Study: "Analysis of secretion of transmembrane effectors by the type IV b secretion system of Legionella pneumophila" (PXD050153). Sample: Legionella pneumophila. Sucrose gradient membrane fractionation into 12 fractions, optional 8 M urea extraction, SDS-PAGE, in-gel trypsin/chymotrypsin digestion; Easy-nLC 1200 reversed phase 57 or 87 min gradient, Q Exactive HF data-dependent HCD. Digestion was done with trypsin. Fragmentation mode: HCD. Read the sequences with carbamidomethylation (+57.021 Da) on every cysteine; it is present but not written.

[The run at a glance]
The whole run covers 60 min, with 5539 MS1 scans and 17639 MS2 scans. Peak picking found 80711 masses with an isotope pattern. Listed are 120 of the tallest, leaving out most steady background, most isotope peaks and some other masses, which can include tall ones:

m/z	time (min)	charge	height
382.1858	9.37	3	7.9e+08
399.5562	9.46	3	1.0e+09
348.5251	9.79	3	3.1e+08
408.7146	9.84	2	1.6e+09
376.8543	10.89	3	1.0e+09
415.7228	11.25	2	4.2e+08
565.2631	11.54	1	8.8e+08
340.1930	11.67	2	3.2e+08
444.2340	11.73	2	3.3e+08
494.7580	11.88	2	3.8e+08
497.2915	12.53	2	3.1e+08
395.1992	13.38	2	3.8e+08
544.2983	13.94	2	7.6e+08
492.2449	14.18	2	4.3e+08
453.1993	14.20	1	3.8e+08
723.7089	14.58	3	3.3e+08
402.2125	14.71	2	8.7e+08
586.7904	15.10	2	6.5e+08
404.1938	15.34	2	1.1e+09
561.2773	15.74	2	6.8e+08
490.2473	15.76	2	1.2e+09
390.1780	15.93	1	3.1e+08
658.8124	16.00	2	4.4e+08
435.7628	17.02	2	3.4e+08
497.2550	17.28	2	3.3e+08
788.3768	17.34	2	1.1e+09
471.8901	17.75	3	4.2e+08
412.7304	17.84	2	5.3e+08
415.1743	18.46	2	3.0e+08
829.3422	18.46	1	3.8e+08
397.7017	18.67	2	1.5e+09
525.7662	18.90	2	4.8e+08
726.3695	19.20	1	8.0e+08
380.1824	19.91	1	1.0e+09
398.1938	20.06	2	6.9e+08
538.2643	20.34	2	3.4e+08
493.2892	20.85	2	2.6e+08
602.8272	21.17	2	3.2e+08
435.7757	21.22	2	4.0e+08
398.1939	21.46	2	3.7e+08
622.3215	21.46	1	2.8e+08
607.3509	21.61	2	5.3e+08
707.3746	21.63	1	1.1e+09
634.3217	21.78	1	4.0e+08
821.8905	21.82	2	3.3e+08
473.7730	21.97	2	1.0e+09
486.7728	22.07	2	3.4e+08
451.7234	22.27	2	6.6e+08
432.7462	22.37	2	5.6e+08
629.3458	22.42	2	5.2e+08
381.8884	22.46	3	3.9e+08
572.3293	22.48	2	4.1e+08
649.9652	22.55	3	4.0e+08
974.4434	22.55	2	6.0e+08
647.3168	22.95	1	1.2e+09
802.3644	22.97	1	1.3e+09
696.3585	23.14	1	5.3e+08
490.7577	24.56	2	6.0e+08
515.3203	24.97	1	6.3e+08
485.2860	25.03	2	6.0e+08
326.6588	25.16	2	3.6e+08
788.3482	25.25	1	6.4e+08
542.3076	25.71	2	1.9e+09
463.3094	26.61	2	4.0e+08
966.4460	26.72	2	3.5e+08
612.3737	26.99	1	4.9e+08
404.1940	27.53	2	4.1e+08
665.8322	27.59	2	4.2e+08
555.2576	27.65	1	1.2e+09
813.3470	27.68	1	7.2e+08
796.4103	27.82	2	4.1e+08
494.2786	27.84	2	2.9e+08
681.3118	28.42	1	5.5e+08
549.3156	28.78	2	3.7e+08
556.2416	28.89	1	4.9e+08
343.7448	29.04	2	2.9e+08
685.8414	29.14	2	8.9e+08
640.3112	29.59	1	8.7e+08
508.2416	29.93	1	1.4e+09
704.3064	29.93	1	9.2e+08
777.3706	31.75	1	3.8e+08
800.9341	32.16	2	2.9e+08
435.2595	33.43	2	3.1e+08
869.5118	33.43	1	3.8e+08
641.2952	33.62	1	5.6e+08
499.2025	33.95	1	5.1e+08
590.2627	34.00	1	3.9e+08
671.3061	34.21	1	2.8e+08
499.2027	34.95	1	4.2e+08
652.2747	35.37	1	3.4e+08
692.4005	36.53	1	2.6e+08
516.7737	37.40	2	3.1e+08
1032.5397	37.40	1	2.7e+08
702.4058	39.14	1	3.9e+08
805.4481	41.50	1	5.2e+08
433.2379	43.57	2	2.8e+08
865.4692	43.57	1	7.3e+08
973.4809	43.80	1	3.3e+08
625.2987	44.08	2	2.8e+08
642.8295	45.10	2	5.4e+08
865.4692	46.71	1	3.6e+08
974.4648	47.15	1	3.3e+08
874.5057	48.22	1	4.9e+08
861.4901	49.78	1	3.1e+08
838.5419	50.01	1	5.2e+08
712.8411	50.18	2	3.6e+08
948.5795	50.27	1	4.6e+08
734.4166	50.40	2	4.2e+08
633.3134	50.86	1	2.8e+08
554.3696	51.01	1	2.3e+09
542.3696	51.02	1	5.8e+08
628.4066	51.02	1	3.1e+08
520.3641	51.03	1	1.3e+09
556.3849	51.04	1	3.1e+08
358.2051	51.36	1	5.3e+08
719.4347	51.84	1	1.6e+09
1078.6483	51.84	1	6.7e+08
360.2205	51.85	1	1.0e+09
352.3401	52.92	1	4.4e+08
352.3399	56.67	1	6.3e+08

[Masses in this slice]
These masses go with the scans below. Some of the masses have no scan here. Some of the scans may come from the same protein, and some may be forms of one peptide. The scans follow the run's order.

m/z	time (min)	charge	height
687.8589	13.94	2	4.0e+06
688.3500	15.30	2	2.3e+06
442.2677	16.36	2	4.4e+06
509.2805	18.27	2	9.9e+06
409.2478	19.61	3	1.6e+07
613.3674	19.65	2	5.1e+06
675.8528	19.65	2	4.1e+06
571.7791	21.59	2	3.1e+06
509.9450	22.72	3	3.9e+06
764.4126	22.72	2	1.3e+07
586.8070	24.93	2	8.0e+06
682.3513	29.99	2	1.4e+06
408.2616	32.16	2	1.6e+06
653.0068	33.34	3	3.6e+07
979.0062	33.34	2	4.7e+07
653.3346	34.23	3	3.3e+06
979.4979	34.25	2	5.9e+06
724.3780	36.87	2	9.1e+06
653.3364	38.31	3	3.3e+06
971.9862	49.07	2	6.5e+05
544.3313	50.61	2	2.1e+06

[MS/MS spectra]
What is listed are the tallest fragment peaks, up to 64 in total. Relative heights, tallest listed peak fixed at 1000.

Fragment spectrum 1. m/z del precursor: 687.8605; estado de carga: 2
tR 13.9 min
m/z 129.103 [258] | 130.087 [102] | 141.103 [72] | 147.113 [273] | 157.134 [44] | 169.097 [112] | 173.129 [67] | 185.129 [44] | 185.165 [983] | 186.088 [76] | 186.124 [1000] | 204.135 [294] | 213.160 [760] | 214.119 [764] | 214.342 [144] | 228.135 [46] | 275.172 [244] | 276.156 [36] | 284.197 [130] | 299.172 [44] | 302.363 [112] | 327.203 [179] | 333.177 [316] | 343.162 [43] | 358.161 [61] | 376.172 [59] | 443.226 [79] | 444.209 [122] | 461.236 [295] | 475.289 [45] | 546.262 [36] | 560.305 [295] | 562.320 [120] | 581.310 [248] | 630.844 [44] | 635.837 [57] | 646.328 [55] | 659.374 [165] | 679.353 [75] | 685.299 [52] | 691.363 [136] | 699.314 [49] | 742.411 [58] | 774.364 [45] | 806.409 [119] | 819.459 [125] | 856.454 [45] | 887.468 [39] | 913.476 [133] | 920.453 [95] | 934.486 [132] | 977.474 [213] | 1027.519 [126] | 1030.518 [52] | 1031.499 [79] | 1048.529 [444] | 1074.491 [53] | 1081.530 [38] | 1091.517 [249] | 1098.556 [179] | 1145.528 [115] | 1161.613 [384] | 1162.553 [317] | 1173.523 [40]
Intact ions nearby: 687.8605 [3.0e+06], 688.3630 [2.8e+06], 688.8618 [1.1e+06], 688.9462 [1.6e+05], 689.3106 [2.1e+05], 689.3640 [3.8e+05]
Explained peaks:
  185.165 a_2
  213.160 b_2
  1162.553 y_11
  333.177 y_3
  560.305 y_5
  461.236 y_4
  147.113 y_1
  129.103 y_1-H2O
  1091.517 y_10
  977.474 y_9
  1098.556 y_11-CH4SO
  327.203 int VVQ
  659.374 y_6
  913.476 y_9-CH4SO
  284.197 b_3
  1027.519 y_10-CH4SO
  444.209 y_4-NH3
  806.409 y_7
  1145.528 y_11-NH3
  130.087 y_1-NH3
  920.453 y_8
  443.226 y_4-H2O
  186.088 int AN
  742.411 y_7-CH4SO
  1074.491 y_10-NH3
  699.314 b_7-NH3
  228.135 int VQ
  856.454 y_8-CH4SO
  185.129 int LA
  157.134 int LA-CO
  299.172 int LAN
  276.156 y_2
  546.262 y_10++
Interpretation: VLANGNM(ox)VVQGEK
Chance of being right: 99%

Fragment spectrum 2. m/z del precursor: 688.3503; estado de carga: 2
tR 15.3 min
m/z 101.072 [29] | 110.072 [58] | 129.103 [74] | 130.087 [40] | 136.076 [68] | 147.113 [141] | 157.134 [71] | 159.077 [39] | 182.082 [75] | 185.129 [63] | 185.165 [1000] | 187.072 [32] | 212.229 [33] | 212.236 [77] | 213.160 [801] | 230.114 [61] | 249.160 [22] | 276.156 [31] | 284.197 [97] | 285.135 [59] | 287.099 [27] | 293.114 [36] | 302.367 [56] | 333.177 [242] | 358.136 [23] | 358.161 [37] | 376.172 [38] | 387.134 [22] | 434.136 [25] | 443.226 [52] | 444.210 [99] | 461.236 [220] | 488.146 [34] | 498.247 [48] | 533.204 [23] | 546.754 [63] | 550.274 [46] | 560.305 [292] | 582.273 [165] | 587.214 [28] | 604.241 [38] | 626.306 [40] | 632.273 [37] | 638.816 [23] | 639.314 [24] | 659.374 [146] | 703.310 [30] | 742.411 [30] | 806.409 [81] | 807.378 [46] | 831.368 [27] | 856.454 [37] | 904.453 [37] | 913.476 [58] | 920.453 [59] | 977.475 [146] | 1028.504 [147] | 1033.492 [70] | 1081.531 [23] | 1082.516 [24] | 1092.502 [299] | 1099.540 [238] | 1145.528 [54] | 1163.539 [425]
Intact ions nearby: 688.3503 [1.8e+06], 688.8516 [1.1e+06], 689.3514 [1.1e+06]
Relative to scan 1, the neutral mass is about 0.98 Da heavier. Shared peaks include scan 1's y_2, y_3, y_4, y_5, y_6, y_7, y_8 and y_9. Shifted by that mass, divided by the ion's charge: scan 1's y_10 to 1092.502, y_10++ to 546.754, y_11 to 1163.539.
Explained peaks:
  185.165 a_2
  213.160 b_2
  1163.539 y_11
  1092.502 y_10
  560.305 y_5
  333.177 y_3
  1099.540 y_11-CH4SO
  461.236 y_4
  582.273 y_11++
  1028.504 y_10-CH4SO
  659.374 y_6
  977.475 y_9
  147.113 y_1
  444.210 y_4-NH3
  284.197 b_3
  806.409 y_7
  129.103 y_1-H2O
  157.134 int LA-CO
  546.754 y_10++
  185.129 int LA
  920.453 y_8
  913.476 y_9-CH4SO
  1145.528 y_11-H2O
  443.226 y_4-H2O
  550.274 y_11-CH4SO++
  130.087 y_1-NH3
  159.077 int AN(deam)-CO
  856.454 y_8-CH4SO
  187.072 int AN(deam)
  276.156 y_2
  742.411 y_7-CH4SO
  101.072 imm Q
  287.099 int N(deam)GN
  434.136 int N(deam)GNM(ox)
  639.314 y_12++ 13C
  358.136 int AN(deam)GN
  638.816 y_12++
Interpretation: VLAN(deam)GNM(ox)VVQGEK
Chance of being right: 99%

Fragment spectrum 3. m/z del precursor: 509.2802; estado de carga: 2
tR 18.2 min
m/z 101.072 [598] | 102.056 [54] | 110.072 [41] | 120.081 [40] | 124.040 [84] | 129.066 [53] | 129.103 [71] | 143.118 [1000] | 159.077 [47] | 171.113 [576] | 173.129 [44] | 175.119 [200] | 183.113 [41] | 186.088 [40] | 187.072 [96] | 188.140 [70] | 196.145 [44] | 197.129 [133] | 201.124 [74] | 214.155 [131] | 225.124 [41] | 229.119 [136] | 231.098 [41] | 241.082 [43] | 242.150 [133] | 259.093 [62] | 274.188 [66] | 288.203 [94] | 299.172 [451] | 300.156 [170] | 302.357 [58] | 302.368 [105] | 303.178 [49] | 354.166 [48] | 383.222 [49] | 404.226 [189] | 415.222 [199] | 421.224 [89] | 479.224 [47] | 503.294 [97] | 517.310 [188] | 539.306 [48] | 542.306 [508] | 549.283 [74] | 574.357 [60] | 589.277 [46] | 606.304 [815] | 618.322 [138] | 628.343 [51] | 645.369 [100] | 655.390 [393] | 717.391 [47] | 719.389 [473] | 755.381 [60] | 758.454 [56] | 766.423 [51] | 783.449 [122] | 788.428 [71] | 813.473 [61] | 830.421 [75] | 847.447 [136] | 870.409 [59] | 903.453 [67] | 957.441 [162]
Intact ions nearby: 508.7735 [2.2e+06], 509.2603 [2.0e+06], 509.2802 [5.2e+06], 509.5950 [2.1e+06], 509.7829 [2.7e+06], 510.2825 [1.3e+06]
Explained peaks:
  143.118 a_2
  606.304 y_5
  101.072 imm Q
  171.113 b_2
  542.306 y_5-CH4SO
  719.389 y_6
  299.172 b_3
  655.390 y_6-CH4SO
  175.119 y_1
  847.447 y_7
  242.150 int LQ
  214.155 int LQ-CO
  783.449 y_7-CH4SO
  421.224 y_3
  830.421 y_7-NH3
  549.283 y_4
  274.188 y_2
  589.277 y_5-NH3
  186.088 int GQ
Interpretation: GLQIGQM(ox)VR
Chance of being right: 99%

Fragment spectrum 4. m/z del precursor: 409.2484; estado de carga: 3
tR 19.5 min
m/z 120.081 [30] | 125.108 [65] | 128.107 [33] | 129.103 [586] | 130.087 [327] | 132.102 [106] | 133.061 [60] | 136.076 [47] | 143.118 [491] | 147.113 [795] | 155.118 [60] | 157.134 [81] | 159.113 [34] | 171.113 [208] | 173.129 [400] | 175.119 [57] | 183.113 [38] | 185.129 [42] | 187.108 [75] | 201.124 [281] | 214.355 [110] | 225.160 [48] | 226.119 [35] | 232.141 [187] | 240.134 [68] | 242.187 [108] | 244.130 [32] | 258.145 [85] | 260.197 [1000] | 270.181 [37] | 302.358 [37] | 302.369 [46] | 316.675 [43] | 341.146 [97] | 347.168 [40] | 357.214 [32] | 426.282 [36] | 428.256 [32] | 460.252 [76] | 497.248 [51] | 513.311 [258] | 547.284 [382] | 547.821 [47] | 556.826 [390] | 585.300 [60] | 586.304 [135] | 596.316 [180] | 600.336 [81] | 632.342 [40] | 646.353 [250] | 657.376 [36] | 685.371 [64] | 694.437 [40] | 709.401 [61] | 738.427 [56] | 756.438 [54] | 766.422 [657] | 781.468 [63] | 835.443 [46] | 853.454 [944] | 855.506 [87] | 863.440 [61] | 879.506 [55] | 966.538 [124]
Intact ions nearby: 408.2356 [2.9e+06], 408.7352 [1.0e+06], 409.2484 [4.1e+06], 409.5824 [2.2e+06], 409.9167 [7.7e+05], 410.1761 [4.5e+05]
Explained peaks:
  260.197 y_2
  147.113 y_1
  129.103 y_1-H2O
  143.118 int GI-CO
  173.129 a_2
  556.826 y_10++
  130.087 y_1-NH3
  201.124 b_2
  513.311 y_9++
  171.113 int GI
  966.538 b_9
  242.187 y_2-H2O
  341.146 int PQD
  855.506 y_7
  258.145 b_3
  600.336 y_5
  240.134 b_3-H2O
  738.427 y_6-H2O
  756.438 y_6
  497.248 int RPQD
  547.821 y_10-H2O++
  183.113 b_2-H2O
  270.181 int GIV
  426.282 int GIVR
  226.119 int PQ
  428.256 y_7++
  357.214 y_3-H2O
Interpretation: LSGIVRPQDIK
Chance of being right: 99%

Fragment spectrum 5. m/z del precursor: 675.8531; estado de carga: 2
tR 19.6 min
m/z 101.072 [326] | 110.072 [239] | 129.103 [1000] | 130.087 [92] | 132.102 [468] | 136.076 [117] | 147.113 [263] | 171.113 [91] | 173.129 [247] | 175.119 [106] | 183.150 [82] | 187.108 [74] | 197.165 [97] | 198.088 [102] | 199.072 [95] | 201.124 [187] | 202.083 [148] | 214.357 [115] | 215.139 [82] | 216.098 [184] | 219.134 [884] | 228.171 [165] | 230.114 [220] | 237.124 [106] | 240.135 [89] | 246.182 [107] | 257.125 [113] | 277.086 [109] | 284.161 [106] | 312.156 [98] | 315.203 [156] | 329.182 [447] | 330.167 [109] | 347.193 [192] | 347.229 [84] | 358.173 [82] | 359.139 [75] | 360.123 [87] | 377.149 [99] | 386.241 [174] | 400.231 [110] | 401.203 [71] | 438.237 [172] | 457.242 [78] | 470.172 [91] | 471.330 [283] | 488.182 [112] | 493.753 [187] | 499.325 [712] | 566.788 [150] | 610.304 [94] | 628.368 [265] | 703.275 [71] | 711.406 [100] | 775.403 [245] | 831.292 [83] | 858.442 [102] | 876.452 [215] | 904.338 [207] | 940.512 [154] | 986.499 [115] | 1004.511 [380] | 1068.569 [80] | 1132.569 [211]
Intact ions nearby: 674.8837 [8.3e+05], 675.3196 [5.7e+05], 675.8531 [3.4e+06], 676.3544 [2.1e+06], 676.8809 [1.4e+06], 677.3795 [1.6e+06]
Explained peaks:
  219.134 y_2
  499.325 b_5
  132.102 y_1
  329.182 y_3-H2O
  1004.511 b_9
  101.072 imm Q
  471.330 a_5
  628.368 b_6
  775.403 b_7
  230.114 int TQ
  876.452 b_8
  1132.569 b_10
  347.193 y_3
  493.753 b_9-H2O++
  201.124 y_2-H2O
  216.098 int QS
  386.241 b_4
  228.171 b_2
  315.203 b_3
  940.512 b_9-CH4SO
  566.788 b_10++
  986.499 b_9-H2O
  257.125 int QQ
  277.086 int EM(ox)
  330.167 y_3-NH3
  198.088 int QS-H2O
  858.442 b_8-H2O
  711.406 b_7-CH4SO
  377.149 int M(ox)TQ
  610.304 b_11++
  358.173 int TQQ
  1068.569 b_10-CH4SO
  457.242 y_4-H2O
  359.139 int M(ox)TQ-H2O
  187.108 int VS
  401.203 int SAIE
Interpretation: KVSAIEM(ox)TQQSL
Chance of being right: 99%

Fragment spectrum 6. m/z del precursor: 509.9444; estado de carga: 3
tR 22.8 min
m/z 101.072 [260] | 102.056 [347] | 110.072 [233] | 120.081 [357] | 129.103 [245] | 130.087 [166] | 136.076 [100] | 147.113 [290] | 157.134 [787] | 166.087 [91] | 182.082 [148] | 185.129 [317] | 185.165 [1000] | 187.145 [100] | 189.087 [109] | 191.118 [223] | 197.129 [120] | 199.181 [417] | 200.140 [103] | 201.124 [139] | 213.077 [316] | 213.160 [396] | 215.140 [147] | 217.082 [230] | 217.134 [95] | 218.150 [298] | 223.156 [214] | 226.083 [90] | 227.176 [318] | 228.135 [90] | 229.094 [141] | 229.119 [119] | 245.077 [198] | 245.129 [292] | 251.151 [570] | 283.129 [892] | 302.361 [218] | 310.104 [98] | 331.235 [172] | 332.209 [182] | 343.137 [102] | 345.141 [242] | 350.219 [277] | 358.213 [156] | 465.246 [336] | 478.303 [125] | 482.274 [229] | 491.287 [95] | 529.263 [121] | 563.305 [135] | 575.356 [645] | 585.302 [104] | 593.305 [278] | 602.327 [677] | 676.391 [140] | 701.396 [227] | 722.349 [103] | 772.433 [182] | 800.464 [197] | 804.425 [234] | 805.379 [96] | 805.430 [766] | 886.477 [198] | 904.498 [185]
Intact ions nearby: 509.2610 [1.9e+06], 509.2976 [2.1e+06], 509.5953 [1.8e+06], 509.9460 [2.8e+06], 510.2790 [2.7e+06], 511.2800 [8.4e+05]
Explained peaks:
  157.134 a_2
  602.327 y_5
  102.056 imm E
  185.129 b_2
  147.113 y_1
  101.072 imm Q
  129.103 y_1-H2O
  701.396 y_6
  886.477 y_8
  772.433 y_7
  130.087 y_1-NH3
  529.263 b_5
  585.302 y_5-NH3
Interpretation: ALSEQINAVNNNIK
Chance of being right: 99%

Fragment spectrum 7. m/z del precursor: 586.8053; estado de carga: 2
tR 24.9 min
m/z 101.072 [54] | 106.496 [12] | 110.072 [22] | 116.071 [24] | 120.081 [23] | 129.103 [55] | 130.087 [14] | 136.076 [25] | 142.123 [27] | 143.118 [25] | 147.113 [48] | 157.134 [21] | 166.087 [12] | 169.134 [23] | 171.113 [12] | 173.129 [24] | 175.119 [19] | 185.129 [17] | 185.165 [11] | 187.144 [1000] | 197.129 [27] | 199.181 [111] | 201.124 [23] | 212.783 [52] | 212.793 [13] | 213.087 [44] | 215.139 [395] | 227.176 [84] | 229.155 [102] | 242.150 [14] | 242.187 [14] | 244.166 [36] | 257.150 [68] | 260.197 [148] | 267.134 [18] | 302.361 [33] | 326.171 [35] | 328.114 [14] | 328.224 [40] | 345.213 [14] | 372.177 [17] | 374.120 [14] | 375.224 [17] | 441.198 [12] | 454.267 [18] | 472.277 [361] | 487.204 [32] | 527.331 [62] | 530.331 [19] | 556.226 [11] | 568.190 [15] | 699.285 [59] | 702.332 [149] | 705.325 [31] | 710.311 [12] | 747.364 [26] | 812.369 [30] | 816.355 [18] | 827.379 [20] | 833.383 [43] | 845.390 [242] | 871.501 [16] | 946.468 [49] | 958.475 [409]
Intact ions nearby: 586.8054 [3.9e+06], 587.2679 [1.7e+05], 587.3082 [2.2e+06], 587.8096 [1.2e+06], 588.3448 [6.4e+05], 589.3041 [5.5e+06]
Explained peaks:
  187.144 a_2
  958.475 y_8
  215.139 b_2
  472.277 y_4
  845.390 y_7
  702.332 y_6
  260.197 y_2
  199.181 int II-CO
  229.155 int IE(me)-CO
  227.176 int II
  257.150 int IE(me)
  129.103 y_1-H2O
  147.113 y_1
  213.087 int DP
  328.224 b_3
  326.171 int PDL
  487.204 int IE(me)DD
  197.129 b_2-H2O
  827.379 y_7-H2O
  454.267 y_4-H2O
  375.224 y_3
  372.177 int IE(me)D
  328.114 int DDP
  374.120 int E(me)DD
  130.087 y_1-NH3
  242.187 y_2-H2O
  441.198 int DPDL
Interpretation: TIIE(me)DDPDLK
Chance of being right: 90%

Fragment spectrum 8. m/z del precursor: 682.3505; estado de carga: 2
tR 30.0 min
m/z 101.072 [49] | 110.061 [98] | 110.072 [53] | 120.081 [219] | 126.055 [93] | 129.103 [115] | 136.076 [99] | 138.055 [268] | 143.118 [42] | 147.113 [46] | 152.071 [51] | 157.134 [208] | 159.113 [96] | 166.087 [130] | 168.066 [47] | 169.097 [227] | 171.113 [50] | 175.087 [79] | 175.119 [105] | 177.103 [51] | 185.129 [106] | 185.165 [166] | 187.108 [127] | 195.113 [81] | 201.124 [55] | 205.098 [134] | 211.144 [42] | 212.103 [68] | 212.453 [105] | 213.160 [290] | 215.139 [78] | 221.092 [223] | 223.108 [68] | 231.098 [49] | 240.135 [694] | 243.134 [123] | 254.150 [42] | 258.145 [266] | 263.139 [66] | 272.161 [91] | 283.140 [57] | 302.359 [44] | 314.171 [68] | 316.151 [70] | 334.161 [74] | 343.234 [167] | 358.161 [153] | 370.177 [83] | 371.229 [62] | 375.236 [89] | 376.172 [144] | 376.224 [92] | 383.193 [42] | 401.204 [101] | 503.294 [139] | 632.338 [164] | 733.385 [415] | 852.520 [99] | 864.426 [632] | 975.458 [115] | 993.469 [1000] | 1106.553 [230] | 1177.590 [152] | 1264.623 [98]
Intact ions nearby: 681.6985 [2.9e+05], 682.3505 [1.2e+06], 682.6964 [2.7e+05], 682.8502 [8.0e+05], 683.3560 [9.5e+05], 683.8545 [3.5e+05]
Explained peaks:
  993.469 y_8
  240.135 b_3-H2O
  864.426 y_7
  733.385 y_6
  258.145 b_3
  1106.553 y_9
  169.097 b_2-H2O
  157.134 int AI-CO
  343.234 a_4
  632.338 y_5
  1177.590 y_10
  503.294 y_4
  187.108 b_2
  243.134 int IE
  975.458 y_8-H2O
  185.129 int AI
  175.119 y_1
  401.204 int SAIE
  1264.623 y_11
  159.113 a_2
  272.161 int SAI
  375.236 y_3
  215.139 int IE-CO
  314.171 int AIE
  371.229 b_4
  201.124 int SL
  231.098 int TQ(deam)
  101.072 imm Q
  254.150 int SAI-H2O
Interpretation: VSAIEMTQ(deam)QSLR
Chance of being right: 95%

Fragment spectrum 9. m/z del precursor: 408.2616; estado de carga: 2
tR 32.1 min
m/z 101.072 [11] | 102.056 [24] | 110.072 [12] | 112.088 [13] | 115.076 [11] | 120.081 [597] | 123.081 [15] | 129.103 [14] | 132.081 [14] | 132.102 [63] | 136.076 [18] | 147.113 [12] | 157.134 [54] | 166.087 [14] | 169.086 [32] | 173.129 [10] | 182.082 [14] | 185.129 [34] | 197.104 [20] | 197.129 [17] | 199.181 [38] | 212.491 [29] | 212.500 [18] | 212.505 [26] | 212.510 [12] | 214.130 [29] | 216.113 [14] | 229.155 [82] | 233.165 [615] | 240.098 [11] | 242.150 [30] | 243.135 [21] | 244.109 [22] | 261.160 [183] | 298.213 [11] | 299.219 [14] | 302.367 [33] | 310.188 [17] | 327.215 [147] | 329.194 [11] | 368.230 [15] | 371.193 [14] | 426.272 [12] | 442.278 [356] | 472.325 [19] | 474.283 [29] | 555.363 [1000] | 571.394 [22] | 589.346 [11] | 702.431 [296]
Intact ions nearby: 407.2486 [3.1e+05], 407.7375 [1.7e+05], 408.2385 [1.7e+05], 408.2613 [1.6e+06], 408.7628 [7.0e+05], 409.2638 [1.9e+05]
Explained peaks:
  555.363 y_5
  233.165 a_2
  120.081 imm F
  442.278 y_4
  702.431 y_6
  261.160 b_2
  327.215 int LGR
  229.155 y_2
  132.102 y_1
  474.283 int FLGR
  214.130 int GR
  368.230 y_3-NH3
  112.088 imm R-NH3
Interpretation: LFLGRPI
Chance of being right: 98%

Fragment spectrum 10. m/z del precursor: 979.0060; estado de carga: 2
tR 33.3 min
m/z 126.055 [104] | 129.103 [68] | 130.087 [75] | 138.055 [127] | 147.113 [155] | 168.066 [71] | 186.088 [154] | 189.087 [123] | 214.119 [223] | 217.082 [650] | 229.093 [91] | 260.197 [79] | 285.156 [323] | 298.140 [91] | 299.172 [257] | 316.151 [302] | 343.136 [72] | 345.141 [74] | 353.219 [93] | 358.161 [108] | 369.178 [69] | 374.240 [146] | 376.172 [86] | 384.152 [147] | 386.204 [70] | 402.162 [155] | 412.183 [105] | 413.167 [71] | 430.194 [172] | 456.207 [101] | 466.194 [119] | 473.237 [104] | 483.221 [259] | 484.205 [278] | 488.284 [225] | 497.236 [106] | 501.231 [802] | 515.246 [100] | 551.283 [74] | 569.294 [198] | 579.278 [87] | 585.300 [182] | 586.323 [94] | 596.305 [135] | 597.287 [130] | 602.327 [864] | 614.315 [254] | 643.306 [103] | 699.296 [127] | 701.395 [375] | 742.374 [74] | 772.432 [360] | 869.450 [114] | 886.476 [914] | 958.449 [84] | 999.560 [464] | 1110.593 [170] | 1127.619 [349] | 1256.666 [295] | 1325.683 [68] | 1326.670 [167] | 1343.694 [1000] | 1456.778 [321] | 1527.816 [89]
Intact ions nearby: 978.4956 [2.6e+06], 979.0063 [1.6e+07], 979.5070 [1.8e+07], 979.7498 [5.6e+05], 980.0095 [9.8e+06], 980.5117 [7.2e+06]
Against scan 6, the neutral mass is about 429.19 Da heavier. Recurring here: scan 6's y_1, y_5, y_6, y_7 and y_8. Shifted by that mass: that scan's b_2 to 614.315 (b_6 here), b_5 to 958.449 (b_9 here).
Explained peaks:
  1343.694 y_12
  886.476 y_8
  602.327 y_5
  501.231 b_5
  217.082 b_2
  999.560 y_9
  701.395 y_6
  772.432 y_7
  1127.619 y_10
  285.156 int VNA
  1456.778 y_13
  316.151 b_3
  1256.666 y_11
  484.205 b_5-NH3
  483.221 b_5-H2O
  299.172 int NAL
  614.315 b_6
  488.284 y_4
  214.119 int VN
  585.300 y_5-NH3
  430.194 b_4
  1110.593 y_10-NH3
  1326.670 y_12-NH3
  147.113 y_1
  186.088 int NA
  374.240 y_3
  596.305 b_6-H2O
  597.287 b_6-NH3
  189.087 a_2
  869.450 y_8-NH3
  412.183 b_4-H2O
  473.237 a_5
  586.323 a_6
  229.093 int NN
  298.140 b_3-H2O
  1527.816 y_14
  958.449 b_9
  260.197 y_2
  130.087 y_1-NH3
  345.141 int SEQ
  343.136 int NNN
  413.167 b_4-NH3
  386.204 int NALS
  129.103 y_1-H2O
  1325.683 y_12-H2O
Interpretation: SEVNALSEQINAVNNNIK
Chance of being right: 99%

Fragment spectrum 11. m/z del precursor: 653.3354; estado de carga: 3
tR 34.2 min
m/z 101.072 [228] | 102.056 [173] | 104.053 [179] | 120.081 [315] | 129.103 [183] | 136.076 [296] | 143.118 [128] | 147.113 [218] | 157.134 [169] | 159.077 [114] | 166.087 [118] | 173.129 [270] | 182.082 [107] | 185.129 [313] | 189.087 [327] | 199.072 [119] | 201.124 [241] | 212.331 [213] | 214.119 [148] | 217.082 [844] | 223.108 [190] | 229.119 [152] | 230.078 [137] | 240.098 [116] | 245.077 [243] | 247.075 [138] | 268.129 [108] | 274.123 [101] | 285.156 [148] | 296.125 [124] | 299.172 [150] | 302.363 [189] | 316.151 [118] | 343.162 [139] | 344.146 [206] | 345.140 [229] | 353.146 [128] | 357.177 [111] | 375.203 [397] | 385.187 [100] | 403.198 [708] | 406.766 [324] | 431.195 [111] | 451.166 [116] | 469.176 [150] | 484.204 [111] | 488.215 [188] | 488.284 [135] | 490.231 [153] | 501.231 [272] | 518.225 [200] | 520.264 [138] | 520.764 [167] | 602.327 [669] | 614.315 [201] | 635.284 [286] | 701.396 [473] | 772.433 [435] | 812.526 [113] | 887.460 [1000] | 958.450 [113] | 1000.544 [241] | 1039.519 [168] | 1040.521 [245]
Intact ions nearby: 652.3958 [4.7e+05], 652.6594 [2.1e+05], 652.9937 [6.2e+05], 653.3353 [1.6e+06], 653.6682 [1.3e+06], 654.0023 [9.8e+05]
Against scan 10, this peptide measures about 0.99 Da heavier. The peaks in common include that scan's b_5, b_6, b_9, y_1, y_4, y_5, y_6 and y_7. Shifted by that mass: that scan's y_8 to 887.460, y_9 to 1000.544.
Explained peaks:
  887.460 y_8
  217.082 b_2
  602.327 y_5
  701.396 y_6
  772.433 y_7
  189.087 a_2
  501.231 b_5
  1000.544 y_9
  345.140 int SEQ
  101.072 imm Q
  147.113 y_1
  614.315 b_6
  129.103 y_1-H2O
  102.056 imm E
  299.172 int NAL
  285.156 int VNA
  343.162 int EVN
  488.284 y_4
  199.072 b_2-H2O
  316.151 b_3
  958.450 b_9
  484.204 b_5-NH3
  357.177 int QIN(deam)
Interpretation: SEVNALSEQIN(deam)AVNNNIK
Chance of being right: 99%

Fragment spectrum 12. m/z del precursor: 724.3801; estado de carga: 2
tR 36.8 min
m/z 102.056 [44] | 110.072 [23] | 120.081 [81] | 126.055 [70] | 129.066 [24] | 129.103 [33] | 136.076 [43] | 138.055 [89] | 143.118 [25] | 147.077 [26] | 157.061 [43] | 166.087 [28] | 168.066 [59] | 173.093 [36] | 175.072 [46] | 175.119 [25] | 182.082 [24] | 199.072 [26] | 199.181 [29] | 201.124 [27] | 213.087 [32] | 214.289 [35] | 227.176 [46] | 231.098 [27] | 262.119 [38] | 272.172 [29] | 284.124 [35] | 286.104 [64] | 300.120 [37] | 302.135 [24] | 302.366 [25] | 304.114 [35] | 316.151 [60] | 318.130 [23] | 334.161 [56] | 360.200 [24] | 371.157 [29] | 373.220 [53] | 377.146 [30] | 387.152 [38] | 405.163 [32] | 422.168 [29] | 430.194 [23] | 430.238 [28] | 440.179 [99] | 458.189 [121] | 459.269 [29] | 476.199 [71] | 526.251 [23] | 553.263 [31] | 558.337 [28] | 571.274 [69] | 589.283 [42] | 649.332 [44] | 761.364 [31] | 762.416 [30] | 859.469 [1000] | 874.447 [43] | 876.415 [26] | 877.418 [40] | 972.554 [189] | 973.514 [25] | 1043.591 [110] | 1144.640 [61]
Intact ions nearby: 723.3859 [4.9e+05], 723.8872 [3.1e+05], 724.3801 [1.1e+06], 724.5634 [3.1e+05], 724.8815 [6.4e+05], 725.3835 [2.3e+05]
Explained peaks:
  859.469 y_7
  972.554 y_8
  458.189 b_5-H2O
  1043.591 y_9
  120.081 imm F
  476.199 b_5
  571.274 b_6-H2O
  286.104 b_3-H2O
  1144.640 y_10
  373.220 y_3
  175.072 b_2
  649.332 y_5
  102.056 imm E
  157.061 b_2-H2O
  589.283 b_6
  387.152 b_4-H2O
  300.120 int SET-H2O
  173.093 int TA
  304.114 b_3
  284.124 int ETA-H2O
  213.087 int ET-H2O
  405.163 b_4
  762.416 y_6
  272.172 y_2
  430.238 y_7++
  231.098 int ET
  147.077 a_2
  175.119 y_1
  302.135 int ETA
  318.130 int SET
Interpretation: SSETALPLFETPR
Chance of being right: 99%

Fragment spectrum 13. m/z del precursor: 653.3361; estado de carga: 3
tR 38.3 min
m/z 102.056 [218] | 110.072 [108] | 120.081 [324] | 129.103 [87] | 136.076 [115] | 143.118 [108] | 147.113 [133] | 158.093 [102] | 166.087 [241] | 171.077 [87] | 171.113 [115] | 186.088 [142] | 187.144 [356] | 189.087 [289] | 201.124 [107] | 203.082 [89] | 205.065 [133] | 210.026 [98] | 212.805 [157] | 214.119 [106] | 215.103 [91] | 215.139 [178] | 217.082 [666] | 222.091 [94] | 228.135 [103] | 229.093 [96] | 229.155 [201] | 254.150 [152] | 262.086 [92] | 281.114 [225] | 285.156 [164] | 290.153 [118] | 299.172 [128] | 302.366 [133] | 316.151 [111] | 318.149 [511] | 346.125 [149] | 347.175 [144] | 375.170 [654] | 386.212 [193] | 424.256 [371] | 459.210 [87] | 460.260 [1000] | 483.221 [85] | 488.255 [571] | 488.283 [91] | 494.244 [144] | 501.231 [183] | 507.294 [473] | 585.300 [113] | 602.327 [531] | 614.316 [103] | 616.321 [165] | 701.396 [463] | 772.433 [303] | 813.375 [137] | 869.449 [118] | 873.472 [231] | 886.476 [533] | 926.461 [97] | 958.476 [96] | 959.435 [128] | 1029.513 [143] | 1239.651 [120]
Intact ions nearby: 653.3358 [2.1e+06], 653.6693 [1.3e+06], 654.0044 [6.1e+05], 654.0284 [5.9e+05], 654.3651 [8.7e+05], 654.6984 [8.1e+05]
Same precursor as scan 11, but 4 min later. A modification may sit on another residue here, which would move the fragments between the two sites. Recurring here: scan 11's b_3, b_5, b_6, y_1, y_4, y_5, y_6 and y_7.
Explained peaks:
  217.082 b_2
  886.476 y_8
  602.327 y_5
  701.396 y_6
  772.433 y_7
  189.087 a_2
  102.056 imm E
  501.231 b_5
  285.156 int VNA
  346.125 int SEQ(deam)
  147.113 y_1
  299.172 int NAL
  959.435 b_9
  869.449 y_8-NH3
  585.300 y_5-NH3
  316.151 b_3
  614.316 b_6
  488.283 y_4
  129.103 y_1-H2O
  459.210 int LSEQ(deam)
  483.221 b_5-H2O
Interpretation: SEVNALSEQ(deam)INAVNNNIK
Chance of being right: 90%

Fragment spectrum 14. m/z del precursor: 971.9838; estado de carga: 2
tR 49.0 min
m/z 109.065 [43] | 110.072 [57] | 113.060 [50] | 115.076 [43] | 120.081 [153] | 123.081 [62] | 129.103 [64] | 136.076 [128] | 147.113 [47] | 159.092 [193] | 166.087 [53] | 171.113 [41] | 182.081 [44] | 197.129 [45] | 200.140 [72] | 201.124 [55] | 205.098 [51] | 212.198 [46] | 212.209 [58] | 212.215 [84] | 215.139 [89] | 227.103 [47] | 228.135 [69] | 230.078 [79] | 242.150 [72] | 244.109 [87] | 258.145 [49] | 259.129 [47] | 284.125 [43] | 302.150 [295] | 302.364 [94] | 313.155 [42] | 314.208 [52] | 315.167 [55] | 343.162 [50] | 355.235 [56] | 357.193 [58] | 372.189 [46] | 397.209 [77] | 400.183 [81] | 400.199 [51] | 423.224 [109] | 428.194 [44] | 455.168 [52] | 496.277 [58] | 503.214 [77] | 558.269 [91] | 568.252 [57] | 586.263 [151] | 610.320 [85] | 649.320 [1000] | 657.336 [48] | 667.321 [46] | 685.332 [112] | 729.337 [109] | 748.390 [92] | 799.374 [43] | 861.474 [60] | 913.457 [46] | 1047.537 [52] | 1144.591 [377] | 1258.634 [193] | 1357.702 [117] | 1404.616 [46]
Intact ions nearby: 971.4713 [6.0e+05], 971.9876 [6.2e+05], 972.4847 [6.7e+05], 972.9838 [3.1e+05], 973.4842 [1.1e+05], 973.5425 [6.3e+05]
Explained peaks:
  649.320 y_5
  1144.591 y_10
  159.092 imm W
  1258.634 y_11
  120.081 imm F
  586.263 b_6
  1357.702 y_12
  685.332 b_7
  423.224 y_3
  748.390 y_6
  558.269 a_6
  244.109 int GW
  400.183 b_5
  230.078 b_3
  397.209 int PGEL
  503.214 int PEFE
  129.103 y_1-H2O
  861.474 y_7
  357.193 int LGW
  496.277 int PGELV
  568.252 b_6-H2O
  315.167 a_4
  1047.537 y_9
  400.199 int WVN
  343.162 b_4
  258.145 y_2-H2O
  657.336 a_7
  259.129 y_2-NH3
  147.113 y_1
  227.103 int PE
  372.189 a_5
  667.321 b_7-H2O
  197.129 int VP
  284.125 int PGE
  799.374 b_8
  171.113 int LG
Interpretation: GGDLGWVNPGELVPEFEK
Chance of being right: 99%

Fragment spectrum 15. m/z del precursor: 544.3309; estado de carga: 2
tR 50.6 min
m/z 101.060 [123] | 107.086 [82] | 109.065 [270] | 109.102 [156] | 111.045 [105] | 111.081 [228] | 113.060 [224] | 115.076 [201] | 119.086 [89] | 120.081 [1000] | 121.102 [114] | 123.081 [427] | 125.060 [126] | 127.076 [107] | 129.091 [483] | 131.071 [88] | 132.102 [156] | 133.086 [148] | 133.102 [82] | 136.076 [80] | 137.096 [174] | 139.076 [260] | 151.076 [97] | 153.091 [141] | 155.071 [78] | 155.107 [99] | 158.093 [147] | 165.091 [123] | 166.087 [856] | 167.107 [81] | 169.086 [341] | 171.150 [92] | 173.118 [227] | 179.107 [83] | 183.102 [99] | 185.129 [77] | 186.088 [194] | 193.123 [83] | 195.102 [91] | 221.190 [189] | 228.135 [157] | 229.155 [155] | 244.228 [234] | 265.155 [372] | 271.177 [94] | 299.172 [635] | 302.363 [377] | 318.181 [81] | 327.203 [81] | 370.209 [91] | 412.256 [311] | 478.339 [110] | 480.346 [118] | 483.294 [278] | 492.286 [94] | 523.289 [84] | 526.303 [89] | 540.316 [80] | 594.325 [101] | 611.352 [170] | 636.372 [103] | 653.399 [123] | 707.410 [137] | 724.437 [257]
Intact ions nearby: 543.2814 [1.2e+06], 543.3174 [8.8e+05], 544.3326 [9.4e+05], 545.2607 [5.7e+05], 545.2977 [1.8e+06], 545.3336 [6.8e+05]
Explained peaks:
  120.081 imm F
  166.087 y_1
  299.172 b_3
  265.155 y_2
  412.256 b_4
  483.294 b_5
  724.437 b_8
  186.088 b_2
  228.135 int GAV
  158.093 a_2
  707.410 b_8-NH3
  653.399 b_7
  636.372 b_7-NH3
  271.177 a_3
  492.286 y_5
  327.203 int GAVV
Interpretation: NALIAIGAVVF
Chance of being right: 99%

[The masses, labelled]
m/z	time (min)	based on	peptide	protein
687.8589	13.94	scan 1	VLANGNM(ox)VVQGEK	flgH
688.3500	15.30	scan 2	VLAN(deam)GNM(ox)VVQGEK	flgH
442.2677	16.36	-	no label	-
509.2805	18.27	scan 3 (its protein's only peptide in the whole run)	GLQIGQM(ox)VR	mraY (rests on one peptide)
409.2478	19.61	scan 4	LSGIVRPQDIK	flgH
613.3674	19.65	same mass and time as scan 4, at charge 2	LSGIVRPQDIK	flgH
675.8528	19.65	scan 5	KVSAIEM(ox)TQQSL	dotF
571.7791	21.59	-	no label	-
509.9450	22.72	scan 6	ALSEQINAVNNNIK	dotF
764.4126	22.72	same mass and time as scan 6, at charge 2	ALSEQINAVNNNIK	dotF
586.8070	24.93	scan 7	TIIE(me)DDPDLK	dotF
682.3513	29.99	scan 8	VSAIEMTQ(deam)QSLR	dotF
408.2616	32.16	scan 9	LFLGRPI	flgH
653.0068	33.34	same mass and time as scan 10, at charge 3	SEVNALSEQINAVNNNIK	dotF
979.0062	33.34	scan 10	SEVNALSEQINAVNNNIK	dotF
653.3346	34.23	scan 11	SEVNALSEQIN(deam)AVNNNIK	dotF
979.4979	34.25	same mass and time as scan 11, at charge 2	SEVNALSEQIN(deam)AVNNNIK	dotF
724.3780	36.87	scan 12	SSETALPLFETPR	flgH
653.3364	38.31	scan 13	SEVNALSEQ(deam)INAVNNNIK	dotF
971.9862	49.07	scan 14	GGDLGWVNPGELVPEFEK	surA
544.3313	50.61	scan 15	NALIAIGAVVF	dotF

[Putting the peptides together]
- Scans 1, 2, 4, 9 and 12: 4 peptides of Flagellar L-ring protein (flgH, Q5ZW65). These scans cover residues 55-67, 105-111, 152-164 and 177-187 of its 230 residues.
- Scans 5, 6, 7, 8, 10, 11, 13 and 15: 6 peptides of DotF (dotF, O54615). These scans cover residues 52-62, 116-125 and 127-157 of its 269 residues.